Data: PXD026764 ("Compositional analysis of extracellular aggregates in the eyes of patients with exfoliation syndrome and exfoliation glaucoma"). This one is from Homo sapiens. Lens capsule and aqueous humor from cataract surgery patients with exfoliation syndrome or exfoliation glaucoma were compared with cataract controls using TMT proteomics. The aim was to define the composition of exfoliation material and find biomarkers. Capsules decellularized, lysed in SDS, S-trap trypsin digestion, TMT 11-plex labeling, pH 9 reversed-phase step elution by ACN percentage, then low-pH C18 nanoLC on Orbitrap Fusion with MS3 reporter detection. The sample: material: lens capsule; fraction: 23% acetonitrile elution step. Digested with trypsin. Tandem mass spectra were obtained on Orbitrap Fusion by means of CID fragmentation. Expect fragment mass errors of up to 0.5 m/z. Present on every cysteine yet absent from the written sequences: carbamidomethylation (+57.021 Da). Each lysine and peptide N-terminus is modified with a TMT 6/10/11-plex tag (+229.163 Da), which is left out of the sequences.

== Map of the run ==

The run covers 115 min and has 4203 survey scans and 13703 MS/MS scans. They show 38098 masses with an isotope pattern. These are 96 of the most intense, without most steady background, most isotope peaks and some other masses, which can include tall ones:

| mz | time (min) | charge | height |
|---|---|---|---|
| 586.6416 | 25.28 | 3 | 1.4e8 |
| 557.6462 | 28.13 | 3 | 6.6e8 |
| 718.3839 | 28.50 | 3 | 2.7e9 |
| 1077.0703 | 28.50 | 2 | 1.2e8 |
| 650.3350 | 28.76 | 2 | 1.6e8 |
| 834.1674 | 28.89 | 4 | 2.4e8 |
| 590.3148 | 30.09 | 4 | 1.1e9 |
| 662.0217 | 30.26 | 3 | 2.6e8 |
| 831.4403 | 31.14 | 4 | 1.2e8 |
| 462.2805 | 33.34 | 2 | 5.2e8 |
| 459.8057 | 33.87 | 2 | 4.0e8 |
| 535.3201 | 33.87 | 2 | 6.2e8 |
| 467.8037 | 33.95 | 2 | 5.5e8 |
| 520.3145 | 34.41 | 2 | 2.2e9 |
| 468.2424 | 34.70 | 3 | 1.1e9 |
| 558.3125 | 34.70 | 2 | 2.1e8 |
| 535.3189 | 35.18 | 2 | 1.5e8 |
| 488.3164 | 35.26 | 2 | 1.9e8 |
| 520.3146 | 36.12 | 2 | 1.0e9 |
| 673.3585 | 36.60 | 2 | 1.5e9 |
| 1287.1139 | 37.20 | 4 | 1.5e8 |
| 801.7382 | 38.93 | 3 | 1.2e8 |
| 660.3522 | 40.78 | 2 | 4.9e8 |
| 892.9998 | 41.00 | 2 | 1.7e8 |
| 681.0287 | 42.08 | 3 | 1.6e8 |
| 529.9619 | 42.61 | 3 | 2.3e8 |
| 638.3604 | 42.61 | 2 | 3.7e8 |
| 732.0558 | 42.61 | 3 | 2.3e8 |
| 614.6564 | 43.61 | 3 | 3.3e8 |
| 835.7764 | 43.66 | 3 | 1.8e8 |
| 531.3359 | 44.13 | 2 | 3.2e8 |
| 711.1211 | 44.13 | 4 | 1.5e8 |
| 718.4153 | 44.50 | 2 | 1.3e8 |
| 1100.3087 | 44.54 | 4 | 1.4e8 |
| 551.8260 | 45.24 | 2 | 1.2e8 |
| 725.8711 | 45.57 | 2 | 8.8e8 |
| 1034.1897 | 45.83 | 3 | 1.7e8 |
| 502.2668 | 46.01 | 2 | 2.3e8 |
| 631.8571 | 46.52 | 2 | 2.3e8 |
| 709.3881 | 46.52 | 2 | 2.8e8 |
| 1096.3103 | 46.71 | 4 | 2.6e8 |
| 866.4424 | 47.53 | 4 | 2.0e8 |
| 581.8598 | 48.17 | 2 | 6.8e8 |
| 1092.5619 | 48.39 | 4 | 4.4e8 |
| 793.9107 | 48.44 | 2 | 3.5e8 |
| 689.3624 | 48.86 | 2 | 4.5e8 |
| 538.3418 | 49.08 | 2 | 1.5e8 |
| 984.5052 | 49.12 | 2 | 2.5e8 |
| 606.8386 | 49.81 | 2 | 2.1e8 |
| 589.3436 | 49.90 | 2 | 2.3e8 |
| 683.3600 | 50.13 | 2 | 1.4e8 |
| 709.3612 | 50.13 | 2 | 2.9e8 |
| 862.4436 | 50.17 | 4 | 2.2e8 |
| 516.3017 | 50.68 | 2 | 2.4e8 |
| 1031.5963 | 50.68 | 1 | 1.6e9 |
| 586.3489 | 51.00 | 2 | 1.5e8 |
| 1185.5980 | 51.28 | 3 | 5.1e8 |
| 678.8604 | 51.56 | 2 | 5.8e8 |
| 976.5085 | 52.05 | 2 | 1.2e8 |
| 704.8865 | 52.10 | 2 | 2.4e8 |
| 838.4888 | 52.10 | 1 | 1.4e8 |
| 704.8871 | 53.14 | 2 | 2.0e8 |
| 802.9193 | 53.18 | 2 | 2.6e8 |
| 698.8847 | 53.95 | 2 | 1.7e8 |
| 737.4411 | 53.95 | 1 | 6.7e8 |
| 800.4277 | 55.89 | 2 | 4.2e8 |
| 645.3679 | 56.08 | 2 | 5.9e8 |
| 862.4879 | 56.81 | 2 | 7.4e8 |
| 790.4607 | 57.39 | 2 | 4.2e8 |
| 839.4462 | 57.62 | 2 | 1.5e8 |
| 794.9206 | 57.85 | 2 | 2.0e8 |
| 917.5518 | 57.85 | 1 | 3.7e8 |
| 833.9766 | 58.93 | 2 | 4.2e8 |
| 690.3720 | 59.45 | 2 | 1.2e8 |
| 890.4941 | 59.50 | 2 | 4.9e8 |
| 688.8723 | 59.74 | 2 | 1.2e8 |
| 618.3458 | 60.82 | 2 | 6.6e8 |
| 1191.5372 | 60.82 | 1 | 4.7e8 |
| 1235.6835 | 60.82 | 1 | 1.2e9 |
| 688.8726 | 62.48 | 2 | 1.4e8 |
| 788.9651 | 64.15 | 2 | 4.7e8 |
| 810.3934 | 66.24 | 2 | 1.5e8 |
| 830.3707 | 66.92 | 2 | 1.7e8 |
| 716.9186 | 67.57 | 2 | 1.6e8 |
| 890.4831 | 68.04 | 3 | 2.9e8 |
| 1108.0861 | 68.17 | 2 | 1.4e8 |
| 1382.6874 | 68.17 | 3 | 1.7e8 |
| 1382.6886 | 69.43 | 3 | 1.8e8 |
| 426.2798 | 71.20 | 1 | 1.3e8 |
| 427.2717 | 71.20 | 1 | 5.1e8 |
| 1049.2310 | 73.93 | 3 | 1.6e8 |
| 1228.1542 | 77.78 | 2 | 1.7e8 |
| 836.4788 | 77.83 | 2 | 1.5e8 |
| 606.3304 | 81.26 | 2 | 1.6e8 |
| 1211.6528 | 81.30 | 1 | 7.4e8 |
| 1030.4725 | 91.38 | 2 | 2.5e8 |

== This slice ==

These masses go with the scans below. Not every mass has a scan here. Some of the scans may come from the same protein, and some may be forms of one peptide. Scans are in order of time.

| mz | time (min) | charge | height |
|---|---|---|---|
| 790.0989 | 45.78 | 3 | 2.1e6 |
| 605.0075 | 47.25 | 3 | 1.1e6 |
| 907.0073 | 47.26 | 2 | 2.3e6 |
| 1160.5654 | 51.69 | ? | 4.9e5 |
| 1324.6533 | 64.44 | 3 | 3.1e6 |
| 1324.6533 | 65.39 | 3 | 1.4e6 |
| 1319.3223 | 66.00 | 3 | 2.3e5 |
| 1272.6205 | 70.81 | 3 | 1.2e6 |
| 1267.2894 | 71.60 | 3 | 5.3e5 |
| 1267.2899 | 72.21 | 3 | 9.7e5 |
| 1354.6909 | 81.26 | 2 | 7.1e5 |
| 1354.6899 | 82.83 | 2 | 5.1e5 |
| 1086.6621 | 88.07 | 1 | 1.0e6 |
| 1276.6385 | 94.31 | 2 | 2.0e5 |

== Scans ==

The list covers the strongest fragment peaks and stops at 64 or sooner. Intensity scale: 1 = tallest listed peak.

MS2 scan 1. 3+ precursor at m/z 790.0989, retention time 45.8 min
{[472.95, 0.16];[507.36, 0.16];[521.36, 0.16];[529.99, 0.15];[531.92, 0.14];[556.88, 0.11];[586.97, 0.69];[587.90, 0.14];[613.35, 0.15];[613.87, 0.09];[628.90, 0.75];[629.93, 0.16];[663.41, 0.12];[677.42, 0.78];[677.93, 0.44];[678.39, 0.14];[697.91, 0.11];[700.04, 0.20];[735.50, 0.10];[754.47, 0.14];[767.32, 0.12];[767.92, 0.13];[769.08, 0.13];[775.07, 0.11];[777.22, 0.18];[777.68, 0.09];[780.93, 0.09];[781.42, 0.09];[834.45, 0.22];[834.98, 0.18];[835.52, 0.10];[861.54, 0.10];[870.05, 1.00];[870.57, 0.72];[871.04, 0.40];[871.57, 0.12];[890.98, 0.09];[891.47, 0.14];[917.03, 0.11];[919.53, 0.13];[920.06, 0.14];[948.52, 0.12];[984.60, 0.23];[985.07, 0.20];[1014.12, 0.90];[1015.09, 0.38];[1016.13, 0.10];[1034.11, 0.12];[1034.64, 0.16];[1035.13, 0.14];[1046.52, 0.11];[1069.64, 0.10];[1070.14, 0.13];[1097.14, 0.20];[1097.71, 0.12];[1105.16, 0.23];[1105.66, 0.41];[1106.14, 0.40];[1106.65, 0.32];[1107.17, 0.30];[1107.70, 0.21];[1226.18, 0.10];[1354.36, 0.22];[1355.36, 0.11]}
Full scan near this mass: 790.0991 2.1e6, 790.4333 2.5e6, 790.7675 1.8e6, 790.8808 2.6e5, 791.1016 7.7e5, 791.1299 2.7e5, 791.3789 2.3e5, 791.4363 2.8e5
Peptide matches: {"AVGGDRQEAIQPGCIGGPK": "firm, 99%"}
Protein: Collagen alpha-2(IV) chain (COL4A2, P08572)
Ion assignments: 870.05: y14²⁺, 1014.12: y8, 677.42: b11²⁺, 628.90: b5, 586.97: y4, 1015.09: y8+i, 984.60: y17²⁺, 834.45: b14²⁺, 1354.36: b11, 700.04: y5, 629.93: b5+i, 472.95: y2, 529.99: y3, 587.90: y4+i, 754.47: b13²⁺, 891.47: b15²⁺, 948.52: b17²⁺, 663.41: y11²⁺, 1034.11: y18²⁺, 556.88: b9²⁺, 917.03: y7, 1355.36: b11+i, 1226.18: b10, 613.87: b10²⁺

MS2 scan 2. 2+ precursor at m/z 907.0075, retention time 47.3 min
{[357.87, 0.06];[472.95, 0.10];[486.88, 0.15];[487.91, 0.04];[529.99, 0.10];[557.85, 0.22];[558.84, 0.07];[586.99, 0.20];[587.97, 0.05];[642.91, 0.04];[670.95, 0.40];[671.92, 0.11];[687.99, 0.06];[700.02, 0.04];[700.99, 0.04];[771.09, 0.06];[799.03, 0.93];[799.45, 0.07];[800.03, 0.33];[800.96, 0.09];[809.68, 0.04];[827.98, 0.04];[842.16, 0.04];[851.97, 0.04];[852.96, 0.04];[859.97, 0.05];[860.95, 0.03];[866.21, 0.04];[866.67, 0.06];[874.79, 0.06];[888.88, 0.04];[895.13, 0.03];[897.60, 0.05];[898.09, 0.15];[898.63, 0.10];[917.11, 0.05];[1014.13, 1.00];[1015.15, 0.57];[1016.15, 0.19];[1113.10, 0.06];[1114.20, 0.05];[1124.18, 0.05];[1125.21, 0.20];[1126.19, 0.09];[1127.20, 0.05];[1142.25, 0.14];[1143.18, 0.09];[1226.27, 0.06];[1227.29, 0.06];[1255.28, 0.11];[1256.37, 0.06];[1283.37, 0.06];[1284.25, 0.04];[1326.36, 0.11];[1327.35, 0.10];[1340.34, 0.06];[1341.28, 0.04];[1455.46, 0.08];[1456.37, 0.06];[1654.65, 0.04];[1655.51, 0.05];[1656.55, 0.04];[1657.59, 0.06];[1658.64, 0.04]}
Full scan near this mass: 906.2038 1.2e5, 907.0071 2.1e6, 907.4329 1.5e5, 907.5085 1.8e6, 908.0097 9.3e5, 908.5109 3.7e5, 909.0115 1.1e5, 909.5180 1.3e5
Compared with scan 1, this peptide measures about 555.27 Da lighter. The peaks in common include scan 1's y2, y4, y5, y7 and y8. Shifted by that mass: that scan's b10 to 670.95 (b4 here), b11 to 799.03 (b5 here).
Peptide matches: {"QEAIQPGCIGGPK": "firm, 99%"}
Protein: Collagen alpha-2(IV) chain (COL4A2, P08572)
Ion assignments: 1014.13: y8, 799.03: b5, 1015.15: y8+i, 670.95: b4, 557.85: b3, 1125.21: y9-NH3, 586.99: y4, 486.88: b2, 1142.25: y9, 1326.36: y11, 671.92: b4+i, 1255.28: y10, 529.99: y3 or a3, 472.95: y2, 1327.35: y11+i, 898.63: parent-NH3²⁺, 1126.19: y9-NH3+i, 1143.18: y9+i, 1455.46: y12, 558.84: b3+i, 1256.37: y10+i, 771.09: a5, 1283.37: b10, 1226.27: b9, 1113.10: b8, 1456.37: y12+i, 1340.34: b11, 1227.29: b9+i, 897.60: parent-H2O²⁺, 587.97: y4+i, 917.11: y7, 1114.20: b8+i, 487.91: b2+i, 700.02: y5, 1341.28: b11+i, 1284.25: b10+i, 842.16: y6-H2O

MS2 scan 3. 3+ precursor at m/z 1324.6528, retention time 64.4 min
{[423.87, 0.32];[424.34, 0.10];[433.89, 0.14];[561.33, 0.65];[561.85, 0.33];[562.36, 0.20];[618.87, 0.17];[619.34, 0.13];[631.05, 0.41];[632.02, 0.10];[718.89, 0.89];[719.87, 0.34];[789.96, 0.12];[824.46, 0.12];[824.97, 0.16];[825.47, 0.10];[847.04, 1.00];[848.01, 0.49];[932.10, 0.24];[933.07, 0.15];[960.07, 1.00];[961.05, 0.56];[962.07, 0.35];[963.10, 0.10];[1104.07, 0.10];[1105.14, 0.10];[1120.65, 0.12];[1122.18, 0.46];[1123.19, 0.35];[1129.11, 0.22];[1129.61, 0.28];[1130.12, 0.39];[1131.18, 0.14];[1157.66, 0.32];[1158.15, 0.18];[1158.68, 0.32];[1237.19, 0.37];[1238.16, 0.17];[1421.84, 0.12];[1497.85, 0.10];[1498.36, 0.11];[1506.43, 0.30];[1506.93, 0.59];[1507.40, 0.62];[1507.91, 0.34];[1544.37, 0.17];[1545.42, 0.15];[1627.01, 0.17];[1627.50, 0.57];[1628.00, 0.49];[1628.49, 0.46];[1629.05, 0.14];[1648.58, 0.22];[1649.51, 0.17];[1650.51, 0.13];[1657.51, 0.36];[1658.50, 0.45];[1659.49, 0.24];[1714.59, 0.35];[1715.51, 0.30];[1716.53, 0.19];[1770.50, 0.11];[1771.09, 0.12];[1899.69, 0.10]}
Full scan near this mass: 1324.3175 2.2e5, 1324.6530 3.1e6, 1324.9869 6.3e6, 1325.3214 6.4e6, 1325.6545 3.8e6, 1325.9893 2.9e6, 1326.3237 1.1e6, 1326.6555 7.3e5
Peptide matches: {"GFP[Oxidation]GDAGLP[Oxidation]GPP[Oxidation]GFLGPP[Oxidation]GP[Oxidation]AGTP[Oxidation]GQIDCDTDVKR": "speculative, 20%", "GFP[Oxidation]GDAGLP[Oxidation]GPP[Oxidation]GFLGP[Oxidation]P[Oxidation]GPAGTP[Oxidation]GQIDCDTDVKR": "speculative, 15%"}
The site of the modification is ambiguous.
Protein: Collagen alpha-2(IV) chain (COL4A2, P08572), if the peptide is right
Ion assignments under the best match: 960.07: b8, 847.04: b7 or y5, 718.89: b5, 561.33: y7²⁺, 1506.93: y27²⁺, 1627.50: y30²⁺, 961.05: b8+i, 1122.18: y7, 1658.50: b15+i, 631.05: y3, 1130.12: b10, 1237.19: y8, 1657.51: b15, 1714.59: b16, 1123.19: y7+i, 719.87: b5+i, 1157.66: y20²⁺, 423.87: y5²⁺ or b7²⁺, 1715.51: b16+i, 1129.61: y19²⁺, 932.10: a8, 1648.58: y12, 1544.37: b14, 1238.16: y8+i, 618.87: y8²⁺, 1649.51: y12+i, 1545.42: b14+i, 1131.18: b10+i, 433.89: b2, 789.96: b6, 1120.65: y19-NH3²⁺ or y19-H2O²⁺, 824.46: y12²⁺, 1421.84: y25²⁺, 1497.85: y27-NH3²⁺ or y27-H2O²⁺, 1899.69: b34²⁺, 632.02: y3+i

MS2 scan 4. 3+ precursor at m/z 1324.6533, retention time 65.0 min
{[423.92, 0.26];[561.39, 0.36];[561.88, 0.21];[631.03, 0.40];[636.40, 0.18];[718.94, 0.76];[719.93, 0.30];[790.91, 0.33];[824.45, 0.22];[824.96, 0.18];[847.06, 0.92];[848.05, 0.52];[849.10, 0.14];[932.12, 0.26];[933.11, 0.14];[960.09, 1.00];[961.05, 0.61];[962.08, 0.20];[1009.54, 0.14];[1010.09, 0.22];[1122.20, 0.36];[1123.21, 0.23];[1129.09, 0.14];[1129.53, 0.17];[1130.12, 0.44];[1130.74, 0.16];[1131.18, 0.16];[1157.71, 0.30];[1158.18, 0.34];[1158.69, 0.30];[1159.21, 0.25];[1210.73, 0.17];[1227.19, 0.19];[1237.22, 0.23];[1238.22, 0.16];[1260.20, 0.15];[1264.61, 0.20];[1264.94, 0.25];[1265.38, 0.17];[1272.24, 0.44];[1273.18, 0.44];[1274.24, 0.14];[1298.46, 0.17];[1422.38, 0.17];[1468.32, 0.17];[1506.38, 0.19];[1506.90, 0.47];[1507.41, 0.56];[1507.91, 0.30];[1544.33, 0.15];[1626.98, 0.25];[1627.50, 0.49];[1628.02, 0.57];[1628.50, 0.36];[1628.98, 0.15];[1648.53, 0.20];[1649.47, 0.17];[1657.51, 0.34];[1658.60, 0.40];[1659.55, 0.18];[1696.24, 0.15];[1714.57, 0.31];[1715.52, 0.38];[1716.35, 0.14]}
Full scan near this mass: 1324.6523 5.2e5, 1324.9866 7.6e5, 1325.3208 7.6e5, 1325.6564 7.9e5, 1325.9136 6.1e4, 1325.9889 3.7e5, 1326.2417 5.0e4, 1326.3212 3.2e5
Peptide matches: {"GFP[Oxidation]GDAGLP[Oxidation]GPP[Oxidation]GFLGP[Oxidation]P[Oxidation]GPAGTP[Oxidation]GQIDCDTDVKR": "speculative, 15%", "GFP[Oxidation]GDAGLP[Oxidation]GPP[Oxidation]GFLGPP[Oxidation]GP[Oxidation]AGTP[Oxidation]GQIDCDTDVKR": "speculative, 15%"}
The site of the modification is ambiguous.
Protein: Collagen alpha-2(IV) chain (COL4A2, P08572), if the peptide is right
Ion assignments under the best match: 960.09: b8, 847.06: b7 or y5, 718.94: b5, 961.05: b8+i, 1627.50: y30²⁺, 1506.90: y27²⁺, 1130.12: b10, 631.03: y3, 1658.60: b15+i, 1715.52: b16+i, 561.39: y7²⁺, 1122.20: y7, 1657.51: b15, 1158.18: y20²⁺, 1714.57: b16, 719.93: b5+i, 932.12: a8, 423.92: y5²⁺ or b7²⁺, 1123.21: y7+i, 1237.22: y8, 824.45: y12²⁺, 1648.53: y12, 1227.19: b11, 1129.53: y19²⁺, 1649.47: y12+i, 1238.22: y8+i, 1544.33: b14

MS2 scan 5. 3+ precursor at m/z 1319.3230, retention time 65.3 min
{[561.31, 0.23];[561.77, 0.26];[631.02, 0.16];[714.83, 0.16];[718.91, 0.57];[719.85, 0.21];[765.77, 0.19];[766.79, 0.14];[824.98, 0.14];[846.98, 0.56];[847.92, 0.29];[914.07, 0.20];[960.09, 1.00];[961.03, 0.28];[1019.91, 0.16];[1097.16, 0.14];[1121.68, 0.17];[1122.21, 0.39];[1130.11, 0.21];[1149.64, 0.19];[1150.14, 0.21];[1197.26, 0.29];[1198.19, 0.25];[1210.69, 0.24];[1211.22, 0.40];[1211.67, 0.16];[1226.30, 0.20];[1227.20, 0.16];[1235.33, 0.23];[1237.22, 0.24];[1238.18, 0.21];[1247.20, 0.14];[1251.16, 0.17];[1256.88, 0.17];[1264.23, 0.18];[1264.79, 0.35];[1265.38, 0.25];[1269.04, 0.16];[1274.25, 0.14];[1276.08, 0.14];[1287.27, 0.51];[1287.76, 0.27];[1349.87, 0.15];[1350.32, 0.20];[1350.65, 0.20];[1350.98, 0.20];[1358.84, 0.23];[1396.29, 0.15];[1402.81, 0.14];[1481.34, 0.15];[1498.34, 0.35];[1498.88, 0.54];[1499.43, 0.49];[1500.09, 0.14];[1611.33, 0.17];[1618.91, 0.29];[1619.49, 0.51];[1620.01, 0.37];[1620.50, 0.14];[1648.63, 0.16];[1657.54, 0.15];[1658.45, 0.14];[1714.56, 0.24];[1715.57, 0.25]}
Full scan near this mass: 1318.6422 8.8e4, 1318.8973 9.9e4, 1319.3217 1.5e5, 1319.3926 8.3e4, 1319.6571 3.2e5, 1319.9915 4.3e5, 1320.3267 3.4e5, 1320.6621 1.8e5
Peptide matches: {"GFP[Oxidation]GDAGLP[Oxidation]GPP[Oxidation]GFLGPP[Oxidation]GPAGTP[Oxidation]GQIDCDTDVKR": "speculative, 30%"}
Protein: Collagen alpha-2(IV) chain (COL4A2, P08572), if the peptide is right
Ion assignments: 960.09: b8, 718.91: b5, 1498.88: y27²⁺, 1619.49: y30²⁺, 1211.22: b24²⁺, 1122.21: y7, 961.03: b8+i, 1715.57: b16+i, 1714.56: b16, 1237.22: y8, 719.85: b5+i, 1238.18: y8+i, 1150.14: y20²⁺, 1130.11: b10, 1350.98: b27-H2O²⁺, 1350.32: y9, 1121.68: y19²⁺, 1648.63: y12, 631.02: y3, 1657.54: b15, 1658.45: b15+i

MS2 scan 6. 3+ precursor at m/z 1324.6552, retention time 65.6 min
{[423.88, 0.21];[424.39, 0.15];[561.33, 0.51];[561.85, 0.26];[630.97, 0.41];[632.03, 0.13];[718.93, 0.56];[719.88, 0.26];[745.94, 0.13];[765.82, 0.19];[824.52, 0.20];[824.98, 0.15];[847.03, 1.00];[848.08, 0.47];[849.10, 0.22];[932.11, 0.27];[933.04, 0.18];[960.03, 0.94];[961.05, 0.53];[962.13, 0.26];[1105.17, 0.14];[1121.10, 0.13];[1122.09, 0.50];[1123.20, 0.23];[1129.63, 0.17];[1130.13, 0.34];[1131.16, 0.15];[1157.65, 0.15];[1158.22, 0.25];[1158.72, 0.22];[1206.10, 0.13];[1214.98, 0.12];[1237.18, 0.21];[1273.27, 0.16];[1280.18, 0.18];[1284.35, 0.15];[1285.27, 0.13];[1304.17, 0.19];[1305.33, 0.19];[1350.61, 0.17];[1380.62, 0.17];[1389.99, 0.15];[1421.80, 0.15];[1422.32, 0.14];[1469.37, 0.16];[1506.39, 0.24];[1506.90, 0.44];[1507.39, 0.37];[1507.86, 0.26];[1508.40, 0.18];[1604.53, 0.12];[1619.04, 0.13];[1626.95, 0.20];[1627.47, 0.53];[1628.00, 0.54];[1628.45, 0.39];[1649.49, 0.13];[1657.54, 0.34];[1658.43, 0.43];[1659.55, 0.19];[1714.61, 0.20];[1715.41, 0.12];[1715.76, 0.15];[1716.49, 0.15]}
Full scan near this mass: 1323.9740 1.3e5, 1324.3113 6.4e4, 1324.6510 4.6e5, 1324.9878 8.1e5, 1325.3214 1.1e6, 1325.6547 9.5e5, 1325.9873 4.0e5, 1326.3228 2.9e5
Peptide matches: {"GFP[Oxidation]GDAGLP[Oxidation]GPP[Oxidation]GFLGP[Oxidation]P[Oxidation]GPAGTP[Oxidation]GQIDCDTDVKR": "speculative, 15%", "GFP[Oxidation]GDAGLP[Oxidation]GPP[Oxidation]GFLGPP[Oxidation]GP[Oxidation]AGTP[Oxidation]GQIDCDTDVKR": "speculative, 15%"}
The site of the modification is ambiguous.
Protein: Collagen alpha-2(IV) chain (COL4A2, P08572), if the peptide is right
Ion assignments under the best match: 847.03: y5 or b7, 960.03: b8, 718.93: b5, 961.05: b8+i, 1627.47: y30²⁺, 561.33: y7²⁺, 1122.09: y7, 1506.90: y27²⁺, 1658.43: b15+i, 630.97: y3, 1130.13: b10, 1657.54: b15, 932.11: a8, 719.88: b5+i, 1158.22: y20²⁺, 1123.20: y7+i, 423.88: y5²⁺ or b7²⁺, 1237.18: y8, 1714.61: b16, 824.52: y12²⁺, 1129.63: y19²⁺, 1131.16: b10+i, 1421.80: y25²⁺, 1105.17: y7-NH3, 632.03: y3+i, 1604.53: b31-H2O²⁺

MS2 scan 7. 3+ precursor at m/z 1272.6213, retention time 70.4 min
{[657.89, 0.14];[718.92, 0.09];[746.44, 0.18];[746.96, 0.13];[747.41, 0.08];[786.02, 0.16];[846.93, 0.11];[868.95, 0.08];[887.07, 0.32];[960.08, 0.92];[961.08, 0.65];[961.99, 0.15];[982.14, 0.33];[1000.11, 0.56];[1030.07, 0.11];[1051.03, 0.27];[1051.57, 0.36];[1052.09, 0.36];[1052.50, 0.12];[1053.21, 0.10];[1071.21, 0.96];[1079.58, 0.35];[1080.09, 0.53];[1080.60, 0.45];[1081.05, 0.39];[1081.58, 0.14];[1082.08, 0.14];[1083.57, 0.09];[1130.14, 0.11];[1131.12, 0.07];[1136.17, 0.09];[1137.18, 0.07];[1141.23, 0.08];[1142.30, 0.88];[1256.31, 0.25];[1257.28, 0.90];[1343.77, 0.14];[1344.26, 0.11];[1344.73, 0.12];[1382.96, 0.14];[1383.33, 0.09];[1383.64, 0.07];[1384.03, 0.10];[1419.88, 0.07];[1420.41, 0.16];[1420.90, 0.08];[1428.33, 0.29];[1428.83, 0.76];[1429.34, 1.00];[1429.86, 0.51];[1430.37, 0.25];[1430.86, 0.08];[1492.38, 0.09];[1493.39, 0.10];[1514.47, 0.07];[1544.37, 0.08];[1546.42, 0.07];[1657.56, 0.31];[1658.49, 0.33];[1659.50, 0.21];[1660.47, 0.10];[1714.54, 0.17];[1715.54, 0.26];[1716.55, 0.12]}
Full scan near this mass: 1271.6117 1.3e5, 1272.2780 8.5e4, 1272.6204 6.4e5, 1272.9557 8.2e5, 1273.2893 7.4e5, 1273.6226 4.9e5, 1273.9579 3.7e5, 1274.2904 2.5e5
Peptide matches: {"GFP[Oxidation]GDAGLP[Oxidation]GPP[Oxidation]GFLGPP[Oxidation]GP[Oxidation]AGTP[Oxidation]GQIDCDTDVK": "speculative, 15%", "GFP[Oxidation]GDAGLP[Oxidation]GPP[Oxidation]GFLGP[Oxidation]P[Oxidation]GPAGTP[Oxidation]GQIDCDTDVK": "speculative, 15%"}
The site of the modification is ambiguous.
Protein: Collagen alpha-2(IV) chain (COL4A2, P08572), if the peptide is right
Ion assignments under the best match: 960.08: b8, 1428.83: y26²⁺, 961.08: b8+i, 1080.09: y19²⁺, 1051.57: y18²⁺, 982.14: b19-H2O²⁺, 1658.49: b15+i, 1657.56: b15, 1714.54: b16, 1343.77: y24²⁺, 846.93: b7, 1130.14: b10, 1493.39: y11+i, 1136.17: y20²⁺, 1083.57: b21²⁺, 1492.38: y11, 718.92: b5, 1544.37: b14, 1131.12: b10+i

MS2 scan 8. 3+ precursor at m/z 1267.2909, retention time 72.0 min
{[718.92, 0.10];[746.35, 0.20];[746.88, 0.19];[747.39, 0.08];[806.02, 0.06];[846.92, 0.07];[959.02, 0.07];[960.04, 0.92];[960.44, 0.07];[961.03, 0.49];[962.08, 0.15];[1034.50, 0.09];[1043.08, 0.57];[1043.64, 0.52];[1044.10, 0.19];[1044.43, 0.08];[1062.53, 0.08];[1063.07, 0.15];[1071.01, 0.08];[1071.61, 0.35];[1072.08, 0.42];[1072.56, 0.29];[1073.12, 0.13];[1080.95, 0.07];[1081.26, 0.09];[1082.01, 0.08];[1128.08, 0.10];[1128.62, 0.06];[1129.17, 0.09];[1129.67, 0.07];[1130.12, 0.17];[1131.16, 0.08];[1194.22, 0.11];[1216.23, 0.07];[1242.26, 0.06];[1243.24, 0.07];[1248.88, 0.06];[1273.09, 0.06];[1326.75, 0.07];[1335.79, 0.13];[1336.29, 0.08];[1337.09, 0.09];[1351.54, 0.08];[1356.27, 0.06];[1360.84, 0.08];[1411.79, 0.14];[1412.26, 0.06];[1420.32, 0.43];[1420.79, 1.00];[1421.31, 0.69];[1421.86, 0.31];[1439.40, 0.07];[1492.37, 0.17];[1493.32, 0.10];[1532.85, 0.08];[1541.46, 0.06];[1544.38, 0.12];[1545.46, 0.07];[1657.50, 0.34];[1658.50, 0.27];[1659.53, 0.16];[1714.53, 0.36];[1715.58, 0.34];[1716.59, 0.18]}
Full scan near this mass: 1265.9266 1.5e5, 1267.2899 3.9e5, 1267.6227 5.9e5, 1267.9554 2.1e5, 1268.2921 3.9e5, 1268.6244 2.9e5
Peptide matches: {"GFP[Oxidation]GDAGLP[Oxidation]GPP[Oxidation]GFLGPP[Oxidation]GPAGTP[Oxidation]GQIDCDTDVK": "speculative, 30%"}
Protein: Collagen alpha-2(IV) chain (COL4A2, P08572), if the peptide is right
Ion assignments: 1420.79: y26²⁺, 960.04: b8, 1043.08: y18²⁺, 1072.08: y19²⁺, 1714.53: b16, 1657.50: b15, 1715.58: b16+i, 1658.50: b15+i, 746.88: y11²⁺, 1492.37: y11, 1130.12: b10, 1335.79: y24²⁺, 1544.38: b14, 1194.22: y8, 1128.08: y20²⁺, 718.92: b5, 1493.32: y11+i, 1081.26: y7, 1131.16: b10+i, 1545.46: b14+i, 806.02: y5

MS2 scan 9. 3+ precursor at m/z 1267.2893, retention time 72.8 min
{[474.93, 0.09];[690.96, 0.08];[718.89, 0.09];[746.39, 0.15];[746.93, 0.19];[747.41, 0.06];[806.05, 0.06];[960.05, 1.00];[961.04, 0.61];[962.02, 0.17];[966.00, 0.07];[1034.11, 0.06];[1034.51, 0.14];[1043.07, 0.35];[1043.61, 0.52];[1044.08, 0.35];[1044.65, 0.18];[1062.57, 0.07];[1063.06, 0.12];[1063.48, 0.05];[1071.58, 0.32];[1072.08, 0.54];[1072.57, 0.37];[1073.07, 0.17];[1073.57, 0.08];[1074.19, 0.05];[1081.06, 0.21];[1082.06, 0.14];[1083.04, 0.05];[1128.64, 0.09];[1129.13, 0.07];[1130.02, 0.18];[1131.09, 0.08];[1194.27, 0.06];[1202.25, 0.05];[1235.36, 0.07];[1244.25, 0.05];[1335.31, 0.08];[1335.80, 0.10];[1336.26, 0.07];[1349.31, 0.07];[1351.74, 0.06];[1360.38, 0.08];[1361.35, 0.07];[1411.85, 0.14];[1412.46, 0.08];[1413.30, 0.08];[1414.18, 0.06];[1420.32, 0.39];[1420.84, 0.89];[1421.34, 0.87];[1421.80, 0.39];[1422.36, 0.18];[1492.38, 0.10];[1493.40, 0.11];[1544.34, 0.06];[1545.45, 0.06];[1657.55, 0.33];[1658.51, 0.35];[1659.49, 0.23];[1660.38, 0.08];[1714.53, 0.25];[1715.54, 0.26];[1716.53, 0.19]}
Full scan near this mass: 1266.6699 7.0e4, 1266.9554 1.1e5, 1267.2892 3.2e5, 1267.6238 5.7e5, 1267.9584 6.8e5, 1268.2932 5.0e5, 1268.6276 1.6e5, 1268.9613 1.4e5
Peptide matches: {"GFP[Oxidation]GDAGLP[Oxidation]GPP[Oxidation]GFLGPP[Oxidation]GPAGTP[Oxidation]GQIDCDTDVK": "speculative, 30%"}
Protein: Collagen alpha-2(IV) chain (COL4A2, P08572), if the peptide is right
Ion assignments: 960.05: b8, 1420.84: y26²⁺, 961.04: b8+i, 1072.08: y19²⁺, 1043.61: y18²⁺, 1658.51: b15+i, 1657.55: b15, 1715.54: b16+i, 1714.53: b16, 1081.06: y7, 746.39: y11²⁺, 1411.85: y26-NH3²⁺ or y26-H2O²⁺, 1082.06: y7+i, 1493.40: y11+i, 1492.38: y11, 1335.80: y24²⁺, 474.93: y2, 1128.64: y20²⁺, 718.89: b5, 690.96: y4, 1062.57: y19-H2O²⁺, 966.00: y6, 1194.27: y8, 1544.34: b14, 1034.11: y18-H2O²⁺, 1545.45: b14+i, 806.05: y5

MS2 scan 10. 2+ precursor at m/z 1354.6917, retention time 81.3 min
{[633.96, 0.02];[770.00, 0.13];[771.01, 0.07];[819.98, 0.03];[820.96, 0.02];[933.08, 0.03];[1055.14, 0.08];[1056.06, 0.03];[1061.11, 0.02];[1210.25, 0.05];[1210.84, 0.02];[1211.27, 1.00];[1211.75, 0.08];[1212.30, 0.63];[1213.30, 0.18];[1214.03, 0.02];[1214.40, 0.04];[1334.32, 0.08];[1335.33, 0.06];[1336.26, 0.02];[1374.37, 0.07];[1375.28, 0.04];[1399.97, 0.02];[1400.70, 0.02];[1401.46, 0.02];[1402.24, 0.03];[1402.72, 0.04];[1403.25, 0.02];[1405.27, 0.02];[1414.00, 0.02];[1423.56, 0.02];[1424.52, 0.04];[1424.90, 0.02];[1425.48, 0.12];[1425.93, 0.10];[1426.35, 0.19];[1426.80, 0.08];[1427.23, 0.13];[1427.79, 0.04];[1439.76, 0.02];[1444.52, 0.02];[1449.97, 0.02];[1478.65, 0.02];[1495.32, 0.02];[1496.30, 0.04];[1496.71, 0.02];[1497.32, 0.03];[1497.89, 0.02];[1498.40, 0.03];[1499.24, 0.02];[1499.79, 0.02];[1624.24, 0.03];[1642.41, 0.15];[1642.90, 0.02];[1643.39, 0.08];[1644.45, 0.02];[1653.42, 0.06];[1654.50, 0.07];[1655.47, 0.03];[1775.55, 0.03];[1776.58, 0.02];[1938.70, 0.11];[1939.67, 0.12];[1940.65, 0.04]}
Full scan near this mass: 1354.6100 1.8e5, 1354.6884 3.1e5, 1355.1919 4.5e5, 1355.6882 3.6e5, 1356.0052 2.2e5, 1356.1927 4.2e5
Peptide matches: {"AGLYGEIGATGDFGDIGDTINLPGR": "speculative, 35%"}
Protein: Collagen alpha-2(IV) chain (COL4A2, P08572), if the peptide is right
Ion assignments: 770.00: y7, 1939.67: b18+i, 1938.70: b18, 1334.32: b12, 1055.14: y10, 771.01: y7+i, 1374.37: y13, 1654.50: b15+i, 1653.42: b15, 1335.33: b12+i, 1210.25: y12-NH3, 1375.28: y13+i, 1056.06: y10+i, 933.08: b7, 819.98: b6, 1775.55: y18, 1061.11: b9, 1776.58: y18+i

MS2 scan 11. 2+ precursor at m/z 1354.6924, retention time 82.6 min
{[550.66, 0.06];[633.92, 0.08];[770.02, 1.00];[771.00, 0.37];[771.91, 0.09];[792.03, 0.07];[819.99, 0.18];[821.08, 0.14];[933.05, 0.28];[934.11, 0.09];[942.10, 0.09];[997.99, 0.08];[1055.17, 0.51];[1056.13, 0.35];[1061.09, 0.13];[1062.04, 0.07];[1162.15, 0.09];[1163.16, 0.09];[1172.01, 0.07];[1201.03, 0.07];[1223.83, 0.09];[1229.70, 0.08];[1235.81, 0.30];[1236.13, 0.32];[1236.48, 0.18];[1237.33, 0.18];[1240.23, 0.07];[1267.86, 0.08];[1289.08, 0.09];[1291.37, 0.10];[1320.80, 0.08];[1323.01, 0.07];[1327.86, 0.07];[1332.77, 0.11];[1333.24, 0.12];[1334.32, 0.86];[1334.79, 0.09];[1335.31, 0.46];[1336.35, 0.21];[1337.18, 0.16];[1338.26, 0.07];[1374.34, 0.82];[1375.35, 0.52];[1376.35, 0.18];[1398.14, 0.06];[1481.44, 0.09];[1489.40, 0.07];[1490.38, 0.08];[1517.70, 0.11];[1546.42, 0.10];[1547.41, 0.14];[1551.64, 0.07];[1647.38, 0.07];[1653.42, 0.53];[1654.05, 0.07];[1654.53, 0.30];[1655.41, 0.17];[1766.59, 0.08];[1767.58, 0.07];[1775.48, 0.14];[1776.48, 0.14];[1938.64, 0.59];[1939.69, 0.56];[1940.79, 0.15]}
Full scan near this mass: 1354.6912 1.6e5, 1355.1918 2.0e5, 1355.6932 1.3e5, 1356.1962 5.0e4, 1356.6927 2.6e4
Peptide matches: {"AGLYGEIGATGDFGDIGDTINLPGR": "fair, 80%"}
Protein: Collagen alpha-2(IV) chain (COL4A2, P08572), if the peptide is right
Ion assignments: 770.02: y7, 1334.32: b12, 1374.34: y13, 1938.64: b18, 1939.69: b18+i, 1653.42: b15, 1375.35: y13+i, 1055.17: y10, 771.00: y7+i, 1056.13: y10+i, 933.05: b7, 819.99: b6, 1776.48: y18+i, 1775.48: y18, 1061.09: b9, 1546.42: y15, 934.11: b7+i, 942.10: y9, 1481.44: b13, 1162.15: b10, 1766.59: b16, 633.92: b4, 792.03: a6, 1767.58: b16+i, 1062.04: b9+i, 1647.38: y16, 1489.40: y14

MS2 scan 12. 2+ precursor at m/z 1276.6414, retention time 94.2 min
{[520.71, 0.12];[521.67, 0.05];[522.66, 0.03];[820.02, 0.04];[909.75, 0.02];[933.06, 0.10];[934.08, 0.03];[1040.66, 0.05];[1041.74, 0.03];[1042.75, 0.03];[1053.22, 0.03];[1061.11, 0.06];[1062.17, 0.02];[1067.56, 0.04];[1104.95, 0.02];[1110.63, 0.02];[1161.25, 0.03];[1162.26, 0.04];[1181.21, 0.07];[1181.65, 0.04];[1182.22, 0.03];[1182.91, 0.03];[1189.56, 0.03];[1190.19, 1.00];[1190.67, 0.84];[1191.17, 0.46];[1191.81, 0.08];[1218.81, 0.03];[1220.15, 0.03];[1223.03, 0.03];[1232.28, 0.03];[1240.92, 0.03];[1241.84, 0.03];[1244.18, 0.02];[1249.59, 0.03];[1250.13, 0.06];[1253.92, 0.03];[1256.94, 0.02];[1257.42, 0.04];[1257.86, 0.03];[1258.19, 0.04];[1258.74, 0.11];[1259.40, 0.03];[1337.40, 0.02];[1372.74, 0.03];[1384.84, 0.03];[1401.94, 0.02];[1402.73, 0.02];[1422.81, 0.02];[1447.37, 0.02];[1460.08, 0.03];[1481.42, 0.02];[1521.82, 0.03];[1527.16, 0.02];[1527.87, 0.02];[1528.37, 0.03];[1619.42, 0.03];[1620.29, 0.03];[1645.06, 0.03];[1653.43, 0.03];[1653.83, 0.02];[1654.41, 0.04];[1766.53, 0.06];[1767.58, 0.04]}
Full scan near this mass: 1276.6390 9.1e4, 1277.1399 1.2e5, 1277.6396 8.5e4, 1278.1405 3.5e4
Peptide matches: {"AGLYGEIGATGDFGDIGDTINLPG": "fair, 75%"}
Protein: Collagen alpha-2(IV) chain (COL4A2, P08572), if the peptide is right
Ion assignments: 933.06: b7, 1766.53: b16, 1061.11: b9, 820.02: b6, 1767.58: b16+i, 1162.26: b10, 1620.29: y17+i, 1619.42: y17, 1653.43: b15, 934.08: b7+i, 1053.22: y11-H2O, 1062.17: b9+i, 1481.42: b13

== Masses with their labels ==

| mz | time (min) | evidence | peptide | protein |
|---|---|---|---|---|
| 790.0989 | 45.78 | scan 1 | AVGGDRQEAIQPGCIGGPK | COL4A2 |
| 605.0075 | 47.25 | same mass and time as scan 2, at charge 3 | QEAIQPGCIGGPK | COL4A2 |
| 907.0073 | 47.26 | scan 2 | QEAIQPGCIGGPK | COL4A2 |
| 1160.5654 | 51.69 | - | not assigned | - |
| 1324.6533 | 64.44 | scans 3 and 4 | GFP[Oxidation]GDAGLP[Oxidation]GPP[Oxidation]GFLGPP[Oxidation]GP[Oxidation]AGTP[Oxidation]GQIDCDTDVKR (only a guess) | COL4A2, if the peptide is right |
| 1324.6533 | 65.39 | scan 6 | GFP[Oxidation]GDAGLP[Oxidation]GPP[Oxidation]GFLGP[Oxidation]P[Oxidation]GPAGTP[Oxidation]GQIDCDTDVKR (only a guess) | COL4A2, if the peptide is right |
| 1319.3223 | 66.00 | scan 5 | GFP[Oxidation]GDAGLP[Oxidation]GPP[Oxidation]GFLGPP[Oxidation]GPAGTP[Oxidation]GQIDCDTDVKR (only a guess) | COL4A2, if the peptide is right |
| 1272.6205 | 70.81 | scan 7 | GFP[Oxidation]GDAGLP[Oxidation]GPP[Oxidation]GFLGPP[Oxidation]GP[Oxidation]AGTP[Oxidation]GQIDCDTDVK (only a guess) | COL4A2, if the peptide is right |
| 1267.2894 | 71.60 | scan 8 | GFP[Oxidation]GDAGLP[Oxidation]GPP[Oxidation]GFLGPP[Oxidation]GPAGTP[Oxidation]GQIDCDTDVK (only a guess) | COL4A2, if the peptide is right |
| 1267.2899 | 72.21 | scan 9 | GFP[Oxidation]GDAGLP[Oxidation]GPP[Oxidation]GFLGPP[Oxidation]GPAGTP[Oxidation]GQIDCDTDVK (only a guess) | COL4A2, if the peptide is right |
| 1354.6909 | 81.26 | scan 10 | AGLYGEIGATGDFGDIGDTINLPGR (only a guess) | COL4A2, if the peptide is right |
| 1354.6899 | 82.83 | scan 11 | AGLYGEIGATGDFGDIGDTINLPGR (uncertain) | COL4A2, if the peptide is right |
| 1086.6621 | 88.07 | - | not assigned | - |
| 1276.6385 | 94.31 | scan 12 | AGLYGEIGATGDFGDIGDTINLPG (uncertain) | COL4A2, if the peptide is right |

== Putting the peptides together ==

- Scans 1 and 2: 2 peptides of Collagen alpha-2(IV) chain (COL4A2, P08572). These scans cover residues 668-686 of its 1712 residues. Scans 3, 4, 5, 6, 7, 8, 9, 10, 11 and 12 may belong here too.